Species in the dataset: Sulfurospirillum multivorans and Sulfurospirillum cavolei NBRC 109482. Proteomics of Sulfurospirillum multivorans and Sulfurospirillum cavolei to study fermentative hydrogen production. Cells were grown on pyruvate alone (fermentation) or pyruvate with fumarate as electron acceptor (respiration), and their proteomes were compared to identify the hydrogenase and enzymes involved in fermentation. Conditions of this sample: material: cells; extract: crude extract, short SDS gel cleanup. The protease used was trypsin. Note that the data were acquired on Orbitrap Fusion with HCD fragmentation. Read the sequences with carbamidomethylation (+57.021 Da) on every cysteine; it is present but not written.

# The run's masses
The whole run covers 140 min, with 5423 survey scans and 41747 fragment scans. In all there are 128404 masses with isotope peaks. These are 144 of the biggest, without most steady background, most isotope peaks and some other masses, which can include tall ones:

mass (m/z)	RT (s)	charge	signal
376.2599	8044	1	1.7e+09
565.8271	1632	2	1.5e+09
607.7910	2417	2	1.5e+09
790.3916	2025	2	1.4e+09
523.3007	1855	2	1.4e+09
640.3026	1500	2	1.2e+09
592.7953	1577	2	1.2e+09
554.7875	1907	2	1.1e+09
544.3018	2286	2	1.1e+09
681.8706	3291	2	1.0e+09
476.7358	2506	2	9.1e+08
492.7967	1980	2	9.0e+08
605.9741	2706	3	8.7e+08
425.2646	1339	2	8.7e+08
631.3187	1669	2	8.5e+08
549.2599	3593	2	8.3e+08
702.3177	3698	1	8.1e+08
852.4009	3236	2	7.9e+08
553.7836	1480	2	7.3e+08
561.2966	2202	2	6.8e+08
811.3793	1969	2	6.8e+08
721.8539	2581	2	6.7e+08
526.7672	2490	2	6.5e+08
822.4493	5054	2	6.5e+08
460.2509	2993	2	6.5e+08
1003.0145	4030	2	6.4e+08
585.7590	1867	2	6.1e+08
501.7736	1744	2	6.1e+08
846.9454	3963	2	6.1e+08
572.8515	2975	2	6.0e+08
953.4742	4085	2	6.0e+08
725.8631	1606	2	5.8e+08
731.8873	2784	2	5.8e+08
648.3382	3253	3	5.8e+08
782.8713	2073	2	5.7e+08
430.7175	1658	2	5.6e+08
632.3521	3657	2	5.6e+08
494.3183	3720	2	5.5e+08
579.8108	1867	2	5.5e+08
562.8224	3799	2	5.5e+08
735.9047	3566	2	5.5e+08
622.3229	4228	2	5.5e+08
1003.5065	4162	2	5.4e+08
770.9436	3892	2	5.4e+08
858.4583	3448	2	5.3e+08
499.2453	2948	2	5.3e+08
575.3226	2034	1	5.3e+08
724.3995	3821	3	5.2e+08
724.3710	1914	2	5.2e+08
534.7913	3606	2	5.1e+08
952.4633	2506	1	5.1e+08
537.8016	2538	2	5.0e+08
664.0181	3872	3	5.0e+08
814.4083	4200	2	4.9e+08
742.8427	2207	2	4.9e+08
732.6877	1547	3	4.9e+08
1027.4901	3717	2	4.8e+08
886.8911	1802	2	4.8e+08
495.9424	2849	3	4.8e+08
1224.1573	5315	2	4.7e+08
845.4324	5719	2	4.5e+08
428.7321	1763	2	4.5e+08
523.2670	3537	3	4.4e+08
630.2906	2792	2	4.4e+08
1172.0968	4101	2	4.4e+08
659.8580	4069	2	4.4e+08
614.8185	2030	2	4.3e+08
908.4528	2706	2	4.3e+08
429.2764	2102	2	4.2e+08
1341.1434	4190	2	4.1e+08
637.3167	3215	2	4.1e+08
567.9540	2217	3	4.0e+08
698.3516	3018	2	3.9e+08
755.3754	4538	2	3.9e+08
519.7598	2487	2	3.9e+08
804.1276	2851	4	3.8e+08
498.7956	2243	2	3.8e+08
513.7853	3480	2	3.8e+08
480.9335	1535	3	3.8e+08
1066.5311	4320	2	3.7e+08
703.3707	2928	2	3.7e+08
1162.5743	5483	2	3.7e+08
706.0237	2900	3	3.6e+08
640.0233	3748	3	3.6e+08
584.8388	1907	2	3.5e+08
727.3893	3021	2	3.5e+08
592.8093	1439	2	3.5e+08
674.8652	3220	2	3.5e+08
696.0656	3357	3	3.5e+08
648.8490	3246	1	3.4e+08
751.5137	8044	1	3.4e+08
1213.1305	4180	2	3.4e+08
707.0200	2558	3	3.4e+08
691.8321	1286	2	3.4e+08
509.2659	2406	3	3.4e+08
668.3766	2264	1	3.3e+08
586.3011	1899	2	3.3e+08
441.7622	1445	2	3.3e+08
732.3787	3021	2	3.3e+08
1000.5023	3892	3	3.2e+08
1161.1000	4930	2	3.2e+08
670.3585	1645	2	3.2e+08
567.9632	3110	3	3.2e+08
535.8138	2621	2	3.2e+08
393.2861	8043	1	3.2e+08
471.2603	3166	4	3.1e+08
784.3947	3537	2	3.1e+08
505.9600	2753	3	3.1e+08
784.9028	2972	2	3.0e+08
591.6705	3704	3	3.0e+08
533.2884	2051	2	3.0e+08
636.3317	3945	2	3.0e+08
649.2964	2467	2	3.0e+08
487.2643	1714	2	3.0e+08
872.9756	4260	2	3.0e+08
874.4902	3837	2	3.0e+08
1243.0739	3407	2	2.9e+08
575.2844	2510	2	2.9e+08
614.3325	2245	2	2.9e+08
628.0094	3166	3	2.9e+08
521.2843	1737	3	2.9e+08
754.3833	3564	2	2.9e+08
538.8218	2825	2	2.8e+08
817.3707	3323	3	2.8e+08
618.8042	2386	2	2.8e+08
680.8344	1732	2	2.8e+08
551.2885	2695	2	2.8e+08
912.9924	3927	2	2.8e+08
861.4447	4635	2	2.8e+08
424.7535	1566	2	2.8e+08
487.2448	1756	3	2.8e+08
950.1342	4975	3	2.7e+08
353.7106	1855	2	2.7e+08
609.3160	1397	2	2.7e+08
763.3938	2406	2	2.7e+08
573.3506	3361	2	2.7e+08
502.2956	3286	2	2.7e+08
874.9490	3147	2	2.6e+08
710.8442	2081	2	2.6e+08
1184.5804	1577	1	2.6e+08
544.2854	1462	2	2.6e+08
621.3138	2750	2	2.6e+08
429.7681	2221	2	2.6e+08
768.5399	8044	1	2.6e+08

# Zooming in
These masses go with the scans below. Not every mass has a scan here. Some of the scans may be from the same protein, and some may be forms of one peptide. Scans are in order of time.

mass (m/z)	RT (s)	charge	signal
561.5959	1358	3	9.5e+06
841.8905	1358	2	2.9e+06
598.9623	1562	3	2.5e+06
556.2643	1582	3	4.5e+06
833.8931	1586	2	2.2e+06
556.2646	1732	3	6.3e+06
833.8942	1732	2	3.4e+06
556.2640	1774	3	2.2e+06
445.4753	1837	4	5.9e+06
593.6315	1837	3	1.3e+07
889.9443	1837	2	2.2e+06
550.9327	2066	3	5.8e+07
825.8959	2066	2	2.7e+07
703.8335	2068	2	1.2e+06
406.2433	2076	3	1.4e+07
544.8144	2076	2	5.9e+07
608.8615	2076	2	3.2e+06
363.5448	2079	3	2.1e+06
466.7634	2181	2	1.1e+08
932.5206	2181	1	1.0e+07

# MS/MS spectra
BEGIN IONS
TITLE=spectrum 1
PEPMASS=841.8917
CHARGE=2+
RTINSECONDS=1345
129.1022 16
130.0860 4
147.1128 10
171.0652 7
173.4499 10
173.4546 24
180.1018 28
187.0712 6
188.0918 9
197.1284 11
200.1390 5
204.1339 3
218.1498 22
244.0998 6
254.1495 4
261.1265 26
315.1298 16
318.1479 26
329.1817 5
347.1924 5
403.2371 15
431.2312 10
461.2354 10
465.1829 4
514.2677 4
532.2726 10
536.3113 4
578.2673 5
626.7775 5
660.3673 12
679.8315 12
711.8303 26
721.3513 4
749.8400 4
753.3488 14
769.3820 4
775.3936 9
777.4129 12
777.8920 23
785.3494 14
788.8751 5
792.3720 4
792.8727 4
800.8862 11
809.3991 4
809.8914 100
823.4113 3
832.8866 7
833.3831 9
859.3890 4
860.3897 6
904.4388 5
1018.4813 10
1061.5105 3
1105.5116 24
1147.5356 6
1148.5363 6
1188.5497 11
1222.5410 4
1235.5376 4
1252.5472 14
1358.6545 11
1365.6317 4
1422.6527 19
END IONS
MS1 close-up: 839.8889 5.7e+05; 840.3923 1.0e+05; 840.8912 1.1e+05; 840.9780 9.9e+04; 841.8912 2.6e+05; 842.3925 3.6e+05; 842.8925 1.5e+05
Peaks accounted for: y1 +K at 147.1128 | y2 +A at 218.1498 | y3 +E at 347.1924 | y4 +N at 461.2354 | y5 +A at 532.2726 | y6 +K at 660.3673 | y7 +D at 775.3936 | y8 +E at 904.4388 | y9 +N at 1018.4813 | y10 +S at 1105.5116 | y11 +M[Oxidation] at 1252.5472 | y11++ at 626.7775 | y12 +L at 1365.6317 | y13 +G at 1422.6527 | y13++ at 711.8303 | y14++ +M[Oxidation] at 785.3494 | b2 +IM[Oxidation] at 261.1265 | b3 +G at 318.1479 | b4 +L at 431.2312 | b5 +M[Oxidation] at 578.2673 | b11 at 1222.5410 | y1-H2O at 129.1022 | y1-NH3 at 130.0860 | y2-H2O at 200.1390 | y3-H2O at 329.1817 | y11-CH4SO at 1188.5497 | y13-CH4SO at 1358.6545 | y13-CH4SO++ at 679.8315 | y14-CH4SO++ at 753.3488 | b2-CH4SO at 197.1284 | b3-CH4SO at 254.1495 | b5-CH4SO at 514.2677 | a4 at 403.2371 | precursor-CH4SO++ at 809.8914 | precursor-H2O++ at 832.8866 | precursor-NH3++ at 833.3831 | int. ANE at 315.1298 | int. M[Oxidation]GLM[Oxidation] at 465.1829
Likeliest peptide: IM[Oxidation]GLM[Oxidation]SNEDKANEAK (prob. 99%)
Protein: Chaperone protein DnaK (dnaK, A0AA86AMD5)

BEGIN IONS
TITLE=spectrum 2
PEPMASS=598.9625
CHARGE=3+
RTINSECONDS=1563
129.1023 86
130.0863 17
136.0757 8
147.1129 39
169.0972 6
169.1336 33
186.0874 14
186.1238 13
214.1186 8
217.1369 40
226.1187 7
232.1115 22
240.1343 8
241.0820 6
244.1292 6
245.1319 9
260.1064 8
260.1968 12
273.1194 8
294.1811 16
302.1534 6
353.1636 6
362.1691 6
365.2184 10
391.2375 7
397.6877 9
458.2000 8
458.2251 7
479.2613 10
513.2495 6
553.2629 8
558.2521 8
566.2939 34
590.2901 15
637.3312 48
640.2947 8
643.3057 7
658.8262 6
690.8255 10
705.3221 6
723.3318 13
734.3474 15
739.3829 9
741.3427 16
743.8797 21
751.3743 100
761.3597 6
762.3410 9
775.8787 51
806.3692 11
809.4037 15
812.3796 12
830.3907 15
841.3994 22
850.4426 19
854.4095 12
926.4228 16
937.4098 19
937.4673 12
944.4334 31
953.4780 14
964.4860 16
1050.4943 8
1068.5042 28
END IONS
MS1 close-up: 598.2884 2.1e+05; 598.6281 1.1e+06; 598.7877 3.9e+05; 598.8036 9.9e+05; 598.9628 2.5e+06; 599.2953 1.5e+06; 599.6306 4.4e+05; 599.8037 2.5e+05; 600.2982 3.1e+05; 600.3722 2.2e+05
Peaks accounted for: y1 +K at 147.1129 | y12++ at 690.8255 | y14++ +GL at 775.8787 | y15++ +M at 841.3994 | b2 +IM at 245.1319 | b3 +G at 302.1534 | y1-H2O at 129.1023 | y1-NH3 at 130.0863 | y12-CH4SO++ at 658.8262 | y14-CH4SO++ at 743.8797 | y15-CH4SO++ at 809.4037 | a2 at 217.1369
Likeliest peptide: IMGLM[Oxidation]SNEDKANEAKK (prob. 90%)
Protein: Chaperone protein DnaK (dnaK, A0AA86AMD5)
Probably co-isolated: EEKPSSTANVNASNAFK [z=3] - y2 at 294.1811 | y3 at 365.2184 | y4 at 479.2613 | y5 at 566.2939 | y6 at 637.3312 | y7 at 751.3743 | b8 at 830.3907 | y8 at 850.4426 | b9 at 944.4334 | y9 at 964.4860

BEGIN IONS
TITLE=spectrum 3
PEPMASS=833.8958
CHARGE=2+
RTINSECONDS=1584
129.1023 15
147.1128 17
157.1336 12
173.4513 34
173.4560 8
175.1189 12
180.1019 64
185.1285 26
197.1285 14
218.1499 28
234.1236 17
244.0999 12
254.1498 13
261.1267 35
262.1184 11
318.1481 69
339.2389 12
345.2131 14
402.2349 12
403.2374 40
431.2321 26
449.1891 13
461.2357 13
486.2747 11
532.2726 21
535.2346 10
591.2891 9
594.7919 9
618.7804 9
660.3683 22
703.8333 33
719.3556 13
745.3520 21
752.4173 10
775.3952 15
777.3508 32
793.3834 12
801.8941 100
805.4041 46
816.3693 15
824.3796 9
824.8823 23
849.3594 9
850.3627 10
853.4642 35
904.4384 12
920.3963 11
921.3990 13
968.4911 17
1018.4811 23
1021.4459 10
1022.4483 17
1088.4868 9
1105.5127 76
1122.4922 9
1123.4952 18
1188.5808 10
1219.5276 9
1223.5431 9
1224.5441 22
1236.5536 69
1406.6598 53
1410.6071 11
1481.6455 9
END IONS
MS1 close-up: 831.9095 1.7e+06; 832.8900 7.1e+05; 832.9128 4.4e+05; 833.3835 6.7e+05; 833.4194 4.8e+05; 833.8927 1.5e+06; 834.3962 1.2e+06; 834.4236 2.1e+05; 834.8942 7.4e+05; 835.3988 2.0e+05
Compared with scan 1, the neutral mass is about 15.99 Da lighter. Recurring here: that scan's y2, y4, y5, y6, y7, y8, y9 and y10. Moved by the same mass, divided by the ion's charge: that scan's y11 to 1236.5536, y11++ to 618.7804, y13 to 1406.6598, y13++ to 703.8333, y14++ to 777.3508.
Peaks accounted for: y1 +K at 147.1128 | y2 +A at 218.1499 | y4 +NE at 461.2357 | y5 +A at 532.2726 | y6 +K at 660.3683 | y7 +D at 775.3952 | y8 +E at 904.4384 | y9 +N at 1018.4811 | y10 +S at 1105.5127 | y11 +M at 1236.5536 | y11++ at 618.7804 | y13 +GL at 1406.6598 | y13++ at 703.8333 | y14++ +M[Oxidation] at 777.3508 | b2 +IM[Oxidation] at 261.1267 | b3 +G at 318.1481 | b4 +L at 431.2321 | y1-H2O at 129.1023 | y10-NH3 at 1088.4868 | y11-NH3 at 1219.5276 | y14-CH4SO++ at 745.3520 | b2-CH4SO at 197.1285 | b3-CH4SO at 254.1498 | a4 at 403.2374 | precursor-CH4SO++ at 801.8941 | precursor-H2O++ at 824.8823 | int. M[Oxidation]GLM at 449.1891
Likeliest peptide: IM[Oxidation]GLMSNEDKANEAK (prob. 99%)
Protein: Chaperone protein DnaK (dnaK, A0AA86AMD5)

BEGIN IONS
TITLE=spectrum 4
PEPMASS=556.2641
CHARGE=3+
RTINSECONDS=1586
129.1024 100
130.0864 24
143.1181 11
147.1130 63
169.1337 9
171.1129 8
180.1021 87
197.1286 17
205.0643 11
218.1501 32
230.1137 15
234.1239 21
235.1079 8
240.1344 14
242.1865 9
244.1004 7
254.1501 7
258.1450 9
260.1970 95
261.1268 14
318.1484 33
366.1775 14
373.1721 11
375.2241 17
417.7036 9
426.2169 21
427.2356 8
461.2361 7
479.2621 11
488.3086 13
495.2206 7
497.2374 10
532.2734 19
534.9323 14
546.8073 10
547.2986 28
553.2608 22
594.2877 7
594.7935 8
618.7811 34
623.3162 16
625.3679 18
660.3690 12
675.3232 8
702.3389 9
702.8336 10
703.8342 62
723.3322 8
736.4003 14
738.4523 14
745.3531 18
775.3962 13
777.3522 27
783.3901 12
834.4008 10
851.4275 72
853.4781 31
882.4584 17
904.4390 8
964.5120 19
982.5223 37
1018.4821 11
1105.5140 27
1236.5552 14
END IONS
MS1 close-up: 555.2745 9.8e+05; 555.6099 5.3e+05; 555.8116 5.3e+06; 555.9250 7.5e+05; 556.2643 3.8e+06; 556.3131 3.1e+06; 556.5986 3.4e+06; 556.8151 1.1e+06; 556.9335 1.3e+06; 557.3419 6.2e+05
Same neutral mass as scan 3, in a different charge state and at about the same time. Recurring here: scan 3's y7, y8, y9, y10, y11, y11++, y13++ and y14++.
Peaks accounted for: y1 +K at 147.1130 | y2 +A at 218.1501 | y4 +NE at 461.2361 | y5 +A at 532.2734 | y6 +K at 660.3690 | y7 +D at 775.3962 | y8 +E at 904.4390 | y9 +N at 1018.4821 | y10 +S at 1105.5140 | y10++ at 553.2608 | y11 +M at 1236.5552 | y11++ at 618.7811 | y12++ +L at 675.3232 | y13++ +G at 703.8342 | y14++ +M[Oxidation] at 777.3522 | b2 +IM[Oxidation] at 261.1268 | b3 +G at 318.1484 | y1-H2O at 129.1024 | y1-NH3 at 130.0864 | y14-CH4SO++ at 745.3531 | b2-CH4SO at 197.1286 | b3-CH4SO at 254.1501 | precursor-CH4SO+++ at 534.9323
Likeliest peptide: IM[Oxidation]GLMSNEDKANEAK (prob. 99%)
Protein: Chaperone protein DnaK (dnaK, A0AA86AMD5)
Probably co-isolated: KEDIHIDLK [z=2] - b2 at 258.1450 | y2 at 260.1970 | b3 at 373.1721 | y3 at 375.2241 | y4 at 488.3086 | b5 at 623.3162 | y5 at 625.3679 | b6 at 736.4003 | y6 at 738.4523 | b7 at 851.4275 | y7 at 853.4781 | b8 at 964.5120 | y8 at 982.5223

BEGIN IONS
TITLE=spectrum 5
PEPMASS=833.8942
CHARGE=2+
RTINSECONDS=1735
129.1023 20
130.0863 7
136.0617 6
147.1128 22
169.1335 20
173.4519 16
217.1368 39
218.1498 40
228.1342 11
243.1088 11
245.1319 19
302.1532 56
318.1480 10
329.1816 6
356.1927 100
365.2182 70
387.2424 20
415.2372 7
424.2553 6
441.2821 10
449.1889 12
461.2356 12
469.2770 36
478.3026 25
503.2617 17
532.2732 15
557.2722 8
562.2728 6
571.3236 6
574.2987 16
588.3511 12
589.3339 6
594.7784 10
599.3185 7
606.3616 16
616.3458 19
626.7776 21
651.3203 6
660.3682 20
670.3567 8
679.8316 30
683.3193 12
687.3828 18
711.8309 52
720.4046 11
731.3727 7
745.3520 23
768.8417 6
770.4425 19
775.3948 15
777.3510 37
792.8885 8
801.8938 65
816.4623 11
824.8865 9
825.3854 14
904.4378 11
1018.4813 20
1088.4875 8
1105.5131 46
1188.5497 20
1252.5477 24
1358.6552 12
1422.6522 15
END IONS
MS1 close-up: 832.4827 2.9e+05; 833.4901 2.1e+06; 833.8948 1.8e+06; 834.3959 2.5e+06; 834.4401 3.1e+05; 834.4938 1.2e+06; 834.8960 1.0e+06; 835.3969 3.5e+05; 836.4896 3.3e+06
Same precursor as scan 3, but 3 min later. A modification may sit on another residue here, which would move the fragments between the two sites. Recurring here: scan 3's y4, y5, y6, y7, y8, y9, y10 and y14++.
Peaks accounted for: y1 +K at 147.1128 | y2 +A at 218.1498 | y4 +NE at 461.2356 | y5 +A at 532.2732 | y6 +K at 660.3682 | y7 +D at 775.3948 | y8 +E at 904.4378 | y9 +N at 1018.4813 | y10 +S at 1105.5131 | y11 +M[Oxidation] at 1252.5477 | y11++ at 626.7776 | y12++ +L at 683.3193 | y13 +G at 1422.6522 | y13++ at 711.8309 | y14++ +M at 777.3510 | b2 +IM at 245.1319 | b3 +G at 302.1532 | b4 +L at 415.2372 | b5 +M[Oxidation] at 562.2728 | y1-H2O at 129.1023 | y1-NH3 at 130.0863 | y3-H2O at 329.1816 | y10-NH3 at 1088.4875 | y12-CH4SO++ at 651.3203 | y13-CH4SO at 1358.6552 | y13-CH4SO++ at 679.8316 | y14-CH4SO++ at 745.3520 | y14-NH3++ at 768.8417 | b11-H2O at 1188.5497 | b11-H2O++ at 594.7784 | a2 at 217.1368 | a4 at 387.2424 | precursor-CH4SO++ at 801.8938 | precursor-H2O++ at 824.8865 | precursor-NH3++ at 825.3854 | int. GLM[Oxidation] at 318.1480 | int. MGLM[Oxidation] at 449.1889
Likeliest peptide: IMGLM[Oxidation]SNEDKANEAK (prob. 99%)
Protein: Chaperone protein DnaK (dnaK, A0AA86AMD5)

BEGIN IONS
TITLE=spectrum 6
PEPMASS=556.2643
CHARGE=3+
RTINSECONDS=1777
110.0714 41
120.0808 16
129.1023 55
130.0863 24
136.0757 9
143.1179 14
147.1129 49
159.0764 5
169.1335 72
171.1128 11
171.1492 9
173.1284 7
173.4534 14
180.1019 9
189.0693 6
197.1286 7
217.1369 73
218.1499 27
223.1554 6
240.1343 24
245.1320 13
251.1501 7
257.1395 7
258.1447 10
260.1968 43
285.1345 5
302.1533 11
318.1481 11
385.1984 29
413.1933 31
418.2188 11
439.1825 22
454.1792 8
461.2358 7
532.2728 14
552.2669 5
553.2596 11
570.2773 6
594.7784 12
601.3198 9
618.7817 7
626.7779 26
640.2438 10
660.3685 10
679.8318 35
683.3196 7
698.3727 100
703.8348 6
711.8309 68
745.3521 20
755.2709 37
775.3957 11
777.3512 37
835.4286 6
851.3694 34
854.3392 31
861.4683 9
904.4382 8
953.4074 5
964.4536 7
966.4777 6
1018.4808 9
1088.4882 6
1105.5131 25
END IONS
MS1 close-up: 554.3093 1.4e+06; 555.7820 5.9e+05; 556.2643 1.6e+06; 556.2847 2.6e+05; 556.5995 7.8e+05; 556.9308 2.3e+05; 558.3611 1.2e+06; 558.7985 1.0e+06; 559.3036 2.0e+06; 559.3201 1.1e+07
The same precursor as scan 4, but 3 min later. A modification may sit on another residue here, which would move the fragments between the two sites. Shared peaks include that scan's y5, y6, y7, y8, y9, y10, y10++ and y14++.
Peaks accounted for: y1 +K at 147.1129 | y2 +A at 218.1499 | y4 +NE at 461.2358 | y5 +A at 532.2728 | y6 +K at 660.3685 | y7 +D at 775.3957 | y8 +E at 904.4382 | y9 +N at 1018.4808 | y10 +S at 1105.5131 | y10++ at 553.2596 | y11++ +M[Oxidation] at 626.7779 | y12++ +L at 683.3196 | y13++ +G at 711.8309 | y14++ +M at 777.3512 | b2 +IM at 245.1320 | b3 +G at 302.1533 | y1-H2O at 129.1023 | y1-NH3 at 130.0863 | y10-NH3 at 1088.4882 | y13-CH4SO++ at 679.8318 | y14-CH4SO++ at 745.3521 | b11-H2O++ at 594.7784 | a2 at 217.1369 | int. GLM[Oxidation] at 318.1481
Likeliest peptide: IMGLM[Oxidation]SNEDKANEAK (prob. 99%)
Protein: Chaperone protein DnaK (dnaK, A0AA86AMD5)

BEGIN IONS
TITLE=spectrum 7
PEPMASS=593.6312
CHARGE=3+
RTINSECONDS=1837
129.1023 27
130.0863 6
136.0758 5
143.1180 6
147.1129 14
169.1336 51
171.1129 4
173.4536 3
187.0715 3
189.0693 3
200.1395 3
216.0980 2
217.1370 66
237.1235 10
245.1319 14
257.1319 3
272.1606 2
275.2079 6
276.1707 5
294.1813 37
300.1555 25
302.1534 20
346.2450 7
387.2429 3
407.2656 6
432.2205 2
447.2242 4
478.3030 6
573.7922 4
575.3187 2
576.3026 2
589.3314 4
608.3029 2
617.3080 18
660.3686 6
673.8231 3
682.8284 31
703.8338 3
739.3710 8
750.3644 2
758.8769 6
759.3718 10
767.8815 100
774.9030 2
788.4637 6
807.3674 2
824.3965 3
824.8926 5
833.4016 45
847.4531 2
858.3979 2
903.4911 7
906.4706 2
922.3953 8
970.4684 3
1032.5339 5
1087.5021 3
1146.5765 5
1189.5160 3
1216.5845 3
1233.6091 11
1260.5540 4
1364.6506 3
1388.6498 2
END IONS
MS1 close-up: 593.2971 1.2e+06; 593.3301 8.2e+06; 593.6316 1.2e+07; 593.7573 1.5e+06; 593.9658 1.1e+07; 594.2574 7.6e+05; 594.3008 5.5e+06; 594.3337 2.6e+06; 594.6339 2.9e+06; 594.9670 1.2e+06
Against scan 2, the neutral mass is about 15.99 Da lighter. Recurring here: that scan's b2, b3 and y1. Shifted by that mass, divided by the ion's charge: scan 2's y12++ to 682.8284, y14++ to 767.8815, y15++ to 833.4016.
Peaks accounted for: y1 +K at 147.1129 | y2 +K at 275.2079 | y3 +A at 346.2450 | y5 +NE at 589.3314 | y6 +A at 660.3686 | y7 +K at 788.4637 | y8 +D at 903.4911 | y9 +E at 1032.5339 | y10 +N at 1146.5765 | y10++ at 573.7922 | y11 +S at 1233.6091 | y11++ at 617.3080 | y12 +M at 1364.6506 | y12++ at 682.8284 | y13++ +L at 739.3710 | y14++ +G at 767.8815 | y15++ +M at 833.4016 | b2 +IM at 245.1319 | b3 +G at 302.1534 | y1-H2O at 129.1023 | y1-NH3 at 130.0863 | y11-NH3 at 1216.5845 | y11-H2O++ at 608.3029 | y12-H2O++ at 673.8231 | y14-H2O++ at 758.8769 | y14-NH3++ at 759.3718 | y15-H2O++ at 824.3965 | y15-NH3++ at 824.8926 | a2 at 217.1370 | int. GL-CO at 143.1180 | int. GL at 171.1129 | int. MG at 189.0693 | int. KA at 200.1395
Likeliest peptide: IMGLMSNEDKANEAKK (prob. 99%)
Protein: Chaperone protein DnaK (dnaK, A0AA86AMD5)

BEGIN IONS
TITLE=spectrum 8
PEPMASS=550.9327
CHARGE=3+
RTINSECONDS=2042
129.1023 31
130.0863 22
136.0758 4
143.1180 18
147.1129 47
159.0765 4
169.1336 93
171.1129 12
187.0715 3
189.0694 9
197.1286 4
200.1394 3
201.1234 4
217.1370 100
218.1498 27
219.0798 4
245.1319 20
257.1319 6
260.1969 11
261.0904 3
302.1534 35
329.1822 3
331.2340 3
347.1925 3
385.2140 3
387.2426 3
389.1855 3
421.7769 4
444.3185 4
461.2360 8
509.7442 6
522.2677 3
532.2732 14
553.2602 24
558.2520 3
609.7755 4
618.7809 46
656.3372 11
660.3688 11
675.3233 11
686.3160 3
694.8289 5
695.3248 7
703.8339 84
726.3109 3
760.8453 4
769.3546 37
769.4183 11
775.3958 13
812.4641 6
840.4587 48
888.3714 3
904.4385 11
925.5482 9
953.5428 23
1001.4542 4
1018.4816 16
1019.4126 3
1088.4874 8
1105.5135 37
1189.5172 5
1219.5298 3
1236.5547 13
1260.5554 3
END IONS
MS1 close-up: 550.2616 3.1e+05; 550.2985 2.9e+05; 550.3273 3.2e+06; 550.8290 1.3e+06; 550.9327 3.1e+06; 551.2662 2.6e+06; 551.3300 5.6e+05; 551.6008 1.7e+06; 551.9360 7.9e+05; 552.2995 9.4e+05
Compared with scan 4, the neutral mass is about 15.99 Da lighter. Shared peaks include scan 4's y8, y9, y10, y10++, y11, y11++, y12++ and y13++. Shifted by that mass, divided by the ion's charge: that scan's b2 to 245.1319, b3 to 302.1534, y14++ to 769.3546.
Peaks accounted for: y1 +K at 147.1129 | y2 +A at 218.1498 | y3 +E at 347.1925 | y4 +N at 461.2360 | y5 +A at 532.2732 | y6 +K at 660.3688 | y7 +D at 775.3958 | y8 +E at 904.4385 | y9 +N at 1018.4816 | y9++ at 509.7442 | y10 +S at 1105.5135 | y10++ at 553.2602 | y11 +M at 1236.5547 | y11++ at 618.7809 | y12++ +L at 675.3233 | y13++ +G at 703.8339 | y14++ +M at 769.3546 | b2 +IM at 245.1319 | b3 +G at 302.1534 | y1-H2O at 129.1023 | y1-NH3 at 130.0863 | y2-H2O at 200.1394 | y2-NH3 at 201.1234 | y3-H2O at 329.1822 | y9-NH3 at 1001.4542 | y10-NH3 at 1088.4874 | y11-NH3 at 1219.5298 | y11-H2O++ at 609.7755 | y13-H2O++ at 694.8289 | y13-NH3++ at 695.3248 | y14-NH3++ at 760.8453 | a2 at 217.1370 | int. GL-CO at 143.1180 | int. GL at 171.1129 | int. MG at 189.0694 | int. MS at 219.0798 | int. GLMS at 389.1855
Likeliest peptide: IMGLMSNEDKANEAK (prob. 99%)
Protein: Chaperone protein DnaK (dnaK, A0AA86AMD5)

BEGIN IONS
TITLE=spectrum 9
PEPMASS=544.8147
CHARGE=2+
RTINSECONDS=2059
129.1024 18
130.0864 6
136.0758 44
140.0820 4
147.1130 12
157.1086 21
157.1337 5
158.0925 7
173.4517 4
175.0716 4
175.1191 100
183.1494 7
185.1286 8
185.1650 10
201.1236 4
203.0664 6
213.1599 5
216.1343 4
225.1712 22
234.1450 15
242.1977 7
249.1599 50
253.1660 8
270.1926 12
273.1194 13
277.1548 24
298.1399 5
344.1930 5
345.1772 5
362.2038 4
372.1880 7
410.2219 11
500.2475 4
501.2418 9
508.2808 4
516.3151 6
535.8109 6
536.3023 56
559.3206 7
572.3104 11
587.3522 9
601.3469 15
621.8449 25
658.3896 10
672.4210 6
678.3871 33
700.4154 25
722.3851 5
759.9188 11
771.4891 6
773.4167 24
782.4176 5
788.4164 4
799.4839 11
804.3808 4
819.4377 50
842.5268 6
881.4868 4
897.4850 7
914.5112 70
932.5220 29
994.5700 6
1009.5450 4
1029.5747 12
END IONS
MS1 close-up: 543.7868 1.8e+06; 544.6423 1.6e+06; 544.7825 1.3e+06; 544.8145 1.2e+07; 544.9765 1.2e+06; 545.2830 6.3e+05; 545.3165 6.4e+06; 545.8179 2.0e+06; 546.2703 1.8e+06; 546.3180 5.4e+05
Peaks accounted for: y1 +R at 175.1191 | y5 at 559.3206 | y6 +Y at 722.3851 | y7 +P at 819.4377 | y7++ at 410.2219 | y8 +L at 932.5220 | b2 +RL at 270.1926 | b5 +PYA at 601.3469 | b6 +V at 700.4154 | b7 +V at 799.4839 | b8 +D at 914.5112 | y1-H2O at 157.1086 | y1-NH3 at 158.0925 | y2-NH3 at 273.1194 | y3-NH3 at 372.1880 | b2-NH3 at 253.1660 | b8-NH3 at 897.4850 | a2 at 242.1977 | a6 at 672.4210 | a7 at 771.4891 | precursor-H2O++ at 535.8109 | precursor-NH3++ at 536.3023 | immonium Y at 136.0758
Likeliest peptide: RLPYAVVDR (prob. 99%)
Protein: Chaperone protein DnaK (dnaK, A0AA86AMD5)
Probably co-isolated: DSIDAAAAAGVK [z=2] - y1 at 147.1130 | b2 at 203.0664 | y6 at 516.3151 | y7 at 587.3522 | y8 at 658.3896 | y9 at 773.4167

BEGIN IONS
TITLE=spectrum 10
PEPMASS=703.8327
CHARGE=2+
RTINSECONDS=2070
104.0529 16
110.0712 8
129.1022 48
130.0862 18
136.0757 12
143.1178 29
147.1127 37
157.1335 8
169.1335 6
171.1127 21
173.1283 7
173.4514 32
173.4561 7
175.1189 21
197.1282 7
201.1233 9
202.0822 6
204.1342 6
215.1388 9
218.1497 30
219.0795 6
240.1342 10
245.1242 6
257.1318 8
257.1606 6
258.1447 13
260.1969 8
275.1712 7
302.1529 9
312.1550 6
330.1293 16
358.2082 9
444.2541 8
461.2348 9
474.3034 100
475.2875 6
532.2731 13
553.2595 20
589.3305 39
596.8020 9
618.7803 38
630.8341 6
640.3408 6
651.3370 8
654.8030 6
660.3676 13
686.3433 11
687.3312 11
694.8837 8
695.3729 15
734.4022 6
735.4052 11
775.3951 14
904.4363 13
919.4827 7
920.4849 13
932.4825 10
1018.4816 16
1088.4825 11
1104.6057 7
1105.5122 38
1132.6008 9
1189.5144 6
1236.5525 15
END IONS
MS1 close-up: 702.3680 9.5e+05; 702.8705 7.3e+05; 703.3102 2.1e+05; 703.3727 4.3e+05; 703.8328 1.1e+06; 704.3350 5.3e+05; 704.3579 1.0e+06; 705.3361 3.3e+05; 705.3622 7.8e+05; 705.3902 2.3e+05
Compared with scan 8, the neutral mass is about 244.13 Da lighter. Shared peaks include that scan's y6, y7, y8, y9, y10, y10++, y11 and y11++.
Peaks accounted for: y1 +K at 147.1127 | y2 +A at 218.1497 | y4 +NE at 461.2348 | y5 +A at 532.2731 | y6 +K at 660.3676 | y7 +D at 775.3951 | y8 +E at 904.4363 | y9 +N at 1018.4816 | y10 +S at 1105.5122 | y10++ at 553.2595 | y11 +M at 1236.5525 | y11++ at 618.7803 | b2 +GL at 171.1127 | b3 +M at 302.1529 | b11 at 1189.5144 | y1-H2O at 129.1022 | y1-NH3 at 130.0862 | y2-NH3 at 201.1233 | y10-NH3 at 1088.4825 | a2 at 143.1178 | immonium M at 104.0529
Likeliest peptide: GLMSNEDKANEAK (prob. 99%)
Protein: Chaperone protein DnaK (dnaK, A0AA86AMD5)

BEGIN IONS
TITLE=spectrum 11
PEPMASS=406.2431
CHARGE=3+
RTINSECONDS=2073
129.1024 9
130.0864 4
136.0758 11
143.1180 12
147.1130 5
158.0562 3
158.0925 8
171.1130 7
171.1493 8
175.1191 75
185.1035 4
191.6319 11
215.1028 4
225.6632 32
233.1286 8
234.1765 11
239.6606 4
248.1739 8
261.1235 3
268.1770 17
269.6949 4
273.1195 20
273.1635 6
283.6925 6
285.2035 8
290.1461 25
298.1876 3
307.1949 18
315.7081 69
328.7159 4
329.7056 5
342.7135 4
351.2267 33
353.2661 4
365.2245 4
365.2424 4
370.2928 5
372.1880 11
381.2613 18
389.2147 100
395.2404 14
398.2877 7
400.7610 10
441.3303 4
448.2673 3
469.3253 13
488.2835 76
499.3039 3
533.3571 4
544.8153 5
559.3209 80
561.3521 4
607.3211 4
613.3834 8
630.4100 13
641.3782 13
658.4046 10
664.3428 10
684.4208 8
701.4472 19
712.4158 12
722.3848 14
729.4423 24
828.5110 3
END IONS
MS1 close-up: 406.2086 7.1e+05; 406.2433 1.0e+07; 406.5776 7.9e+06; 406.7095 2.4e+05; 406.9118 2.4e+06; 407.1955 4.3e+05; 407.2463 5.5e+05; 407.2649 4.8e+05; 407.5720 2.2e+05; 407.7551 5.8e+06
Compared with scan 9, this peptide measures about 128.09 Da heavier. The peaks in common include scan 9's y1, y5 and y6. Shifted by that mass: that scan's b2 to 398.2877 (b3 here), b5 to 729.4423 (b6 here), b6 to 828.5110 (b7 here).
Peaks accounted for: y1 +R at 175.1191 | y2 +D at 290.1461 | y3 +V at 389.2147 | y4 +V at 488.2835 | y5 +A at 559.3209 | y6 +Y at 722.3848 | y9++ +RLP at 544.8153 | b2 +KR at 285.2035 | b3 +L at 398.2877 | b4++ +P at 248.1739 | b5 +Y at 658.4046 | b5++ at 329.7056 | b6 +A at 729.4423 | b6++ at 365.2245 | b7 +V at 828.5110 | y1-NH3 at 158.0925 | y2-NH3 at 273.1195 | y3-NH3 at 372.1880 | b2-NH3 at 268.1770 | b3-NH3 at 381.2613 | b4-NH3++ at 239.6606 | b5-NH3 at 641.3782 | b6-NH3 at 712.4158 | a3 at 370.2928 | a5 at 630.4100 | a6 at 701.4472 | int. AV-CO at 143.1180 | int. AV at 171.1130 | int. VD at 215.1028 | int. PY-CO at 233.1286 | int. PY at 261.1235 | immonium Y at 136.0758
Likeliest peptide: KRLPYAVVDR (prob. 99%)
Protein: Chaperone protein DnaK (dnaK, A0AA86AMD5)

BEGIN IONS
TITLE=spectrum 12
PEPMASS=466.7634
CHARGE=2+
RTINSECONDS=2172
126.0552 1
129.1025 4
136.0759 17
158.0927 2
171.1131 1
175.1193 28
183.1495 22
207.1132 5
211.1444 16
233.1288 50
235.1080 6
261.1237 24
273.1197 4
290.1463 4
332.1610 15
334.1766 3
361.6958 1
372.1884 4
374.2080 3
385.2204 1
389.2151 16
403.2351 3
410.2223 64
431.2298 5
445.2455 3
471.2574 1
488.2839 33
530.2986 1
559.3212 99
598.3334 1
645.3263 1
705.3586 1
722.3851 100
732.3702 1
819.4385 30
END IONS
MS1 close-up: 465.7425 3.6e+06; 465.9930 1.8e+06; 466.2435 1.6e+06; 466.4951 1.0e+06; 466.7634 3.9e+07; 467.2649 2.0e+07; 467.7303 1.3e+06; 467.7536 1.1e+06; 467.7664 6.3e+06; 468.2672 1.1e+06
Against scan 9, the neutral mass is about 156.10 Da lighter. Recurring here: that scan's y1, y5, y6, y7 and y7++. Shifted by that mass: that scan's b5 to 445.2455 (b4 here).
Peaks accounted for: y1 +R at 175.1193 | y2 +D at 290.1463 | y3 +V at 389.2151 | y4 +V at 488.2839 | y5 +A at 559.3212 | y6 +Y at 722.3851 | y6++ at 361.6958 | y7 +P at 819.4385 | y7++ at 410.2223 | b2 +LP at 211.1444 | b3 +Y at 374.2080 | b4 +A at 445.2455 | y1-NH3 at 158.0927 | y2-NH3 at 273.1197 | y3-NH3 at 372.1884 | y4-NH3 at 471.2574 | y6-NH3 at 705.3586 | a2 at 183.1495 | int. AV at 171.1131 | int. YA-CO at 207.1132 | int. PY-CO at 233.1288 | int. YA at 235.1080 | int. PY at 261.1237 | int. PYA at 332.1610 | int. YAV at 334.1766 | int. PYAV at 431.2298 | int. PYAVV at 530.2986 | int. PYAVVD at 645.3263 | immonium Y at 136.0759
Likeliest peptide: LPYAVVDR (prob. 99%)
Protein: Chaperone protein DnaK (dnaK, A0AA86AMD5)

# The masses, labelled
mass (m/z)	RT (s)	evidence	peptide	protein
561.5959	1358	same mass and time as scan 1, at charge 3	IM[Oxidation]GLM[Oxidation]SNEDKANEAK	dnaK
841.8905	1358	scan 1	IM[Oxidation]GLM[Oxidation]SNEDKANEAK	dnaK
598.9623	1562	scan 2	IMGLM[Oxidation]SNEDKANEAKK	dnaK
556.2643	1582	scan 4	IM[Oxidation]GLMSNEDKANEAK	dnaK
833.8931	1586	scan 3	IM[Oxidation]GLMSNEDKANEAK	dnaK
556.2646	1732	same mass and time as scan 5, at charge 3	IMGLM[Oxidation]SNEDKANEAK	dnaK
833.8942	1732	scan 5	IMGLM[Oxidation]SNEDKANEAK	dnaK
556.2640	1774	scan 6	IMGLM[Oxidation]SNEDKANEAK	dnaK
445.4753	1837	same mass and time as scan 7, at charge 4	IMGLMSNEDKANEAKK	dnaK
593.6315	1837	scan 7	IMGLMSNEDKANEAKK	dnaK
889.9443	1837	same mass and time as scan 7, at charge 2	IMGLMSNEDKANEAKK	dnaK
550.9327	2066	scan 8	IMGLMSNEDKANEAK	dnaK
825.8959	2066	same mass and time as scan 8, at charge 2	IMGLMSNEDKANEAK	dnaK
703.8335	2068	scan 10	GLMSNEDKANEAK	dnaK
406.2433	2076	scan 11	KRLPYAVVDR	dnaK
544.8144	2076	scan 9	RLPYAVVDR	dnaK
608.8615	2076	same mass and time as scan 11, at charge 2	KRLPYAVVDR	dnaK
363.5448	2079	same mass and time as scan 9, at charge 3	RLPYAVVDR	dnaK
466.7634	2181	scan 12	LPYAVVDR	dnaK
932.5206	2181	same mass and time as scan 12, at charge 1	LPYAVVDR	dnaK

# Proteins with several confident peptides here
- Scans 1, 2, 3, 4, 5, 6, 7, 8, 9, 10, 11 and 12: 6 peptides of Chaperone protein DnaK (dnaK, A0AA86AMD5). These scans cover residues 72-96 of its 628 residues.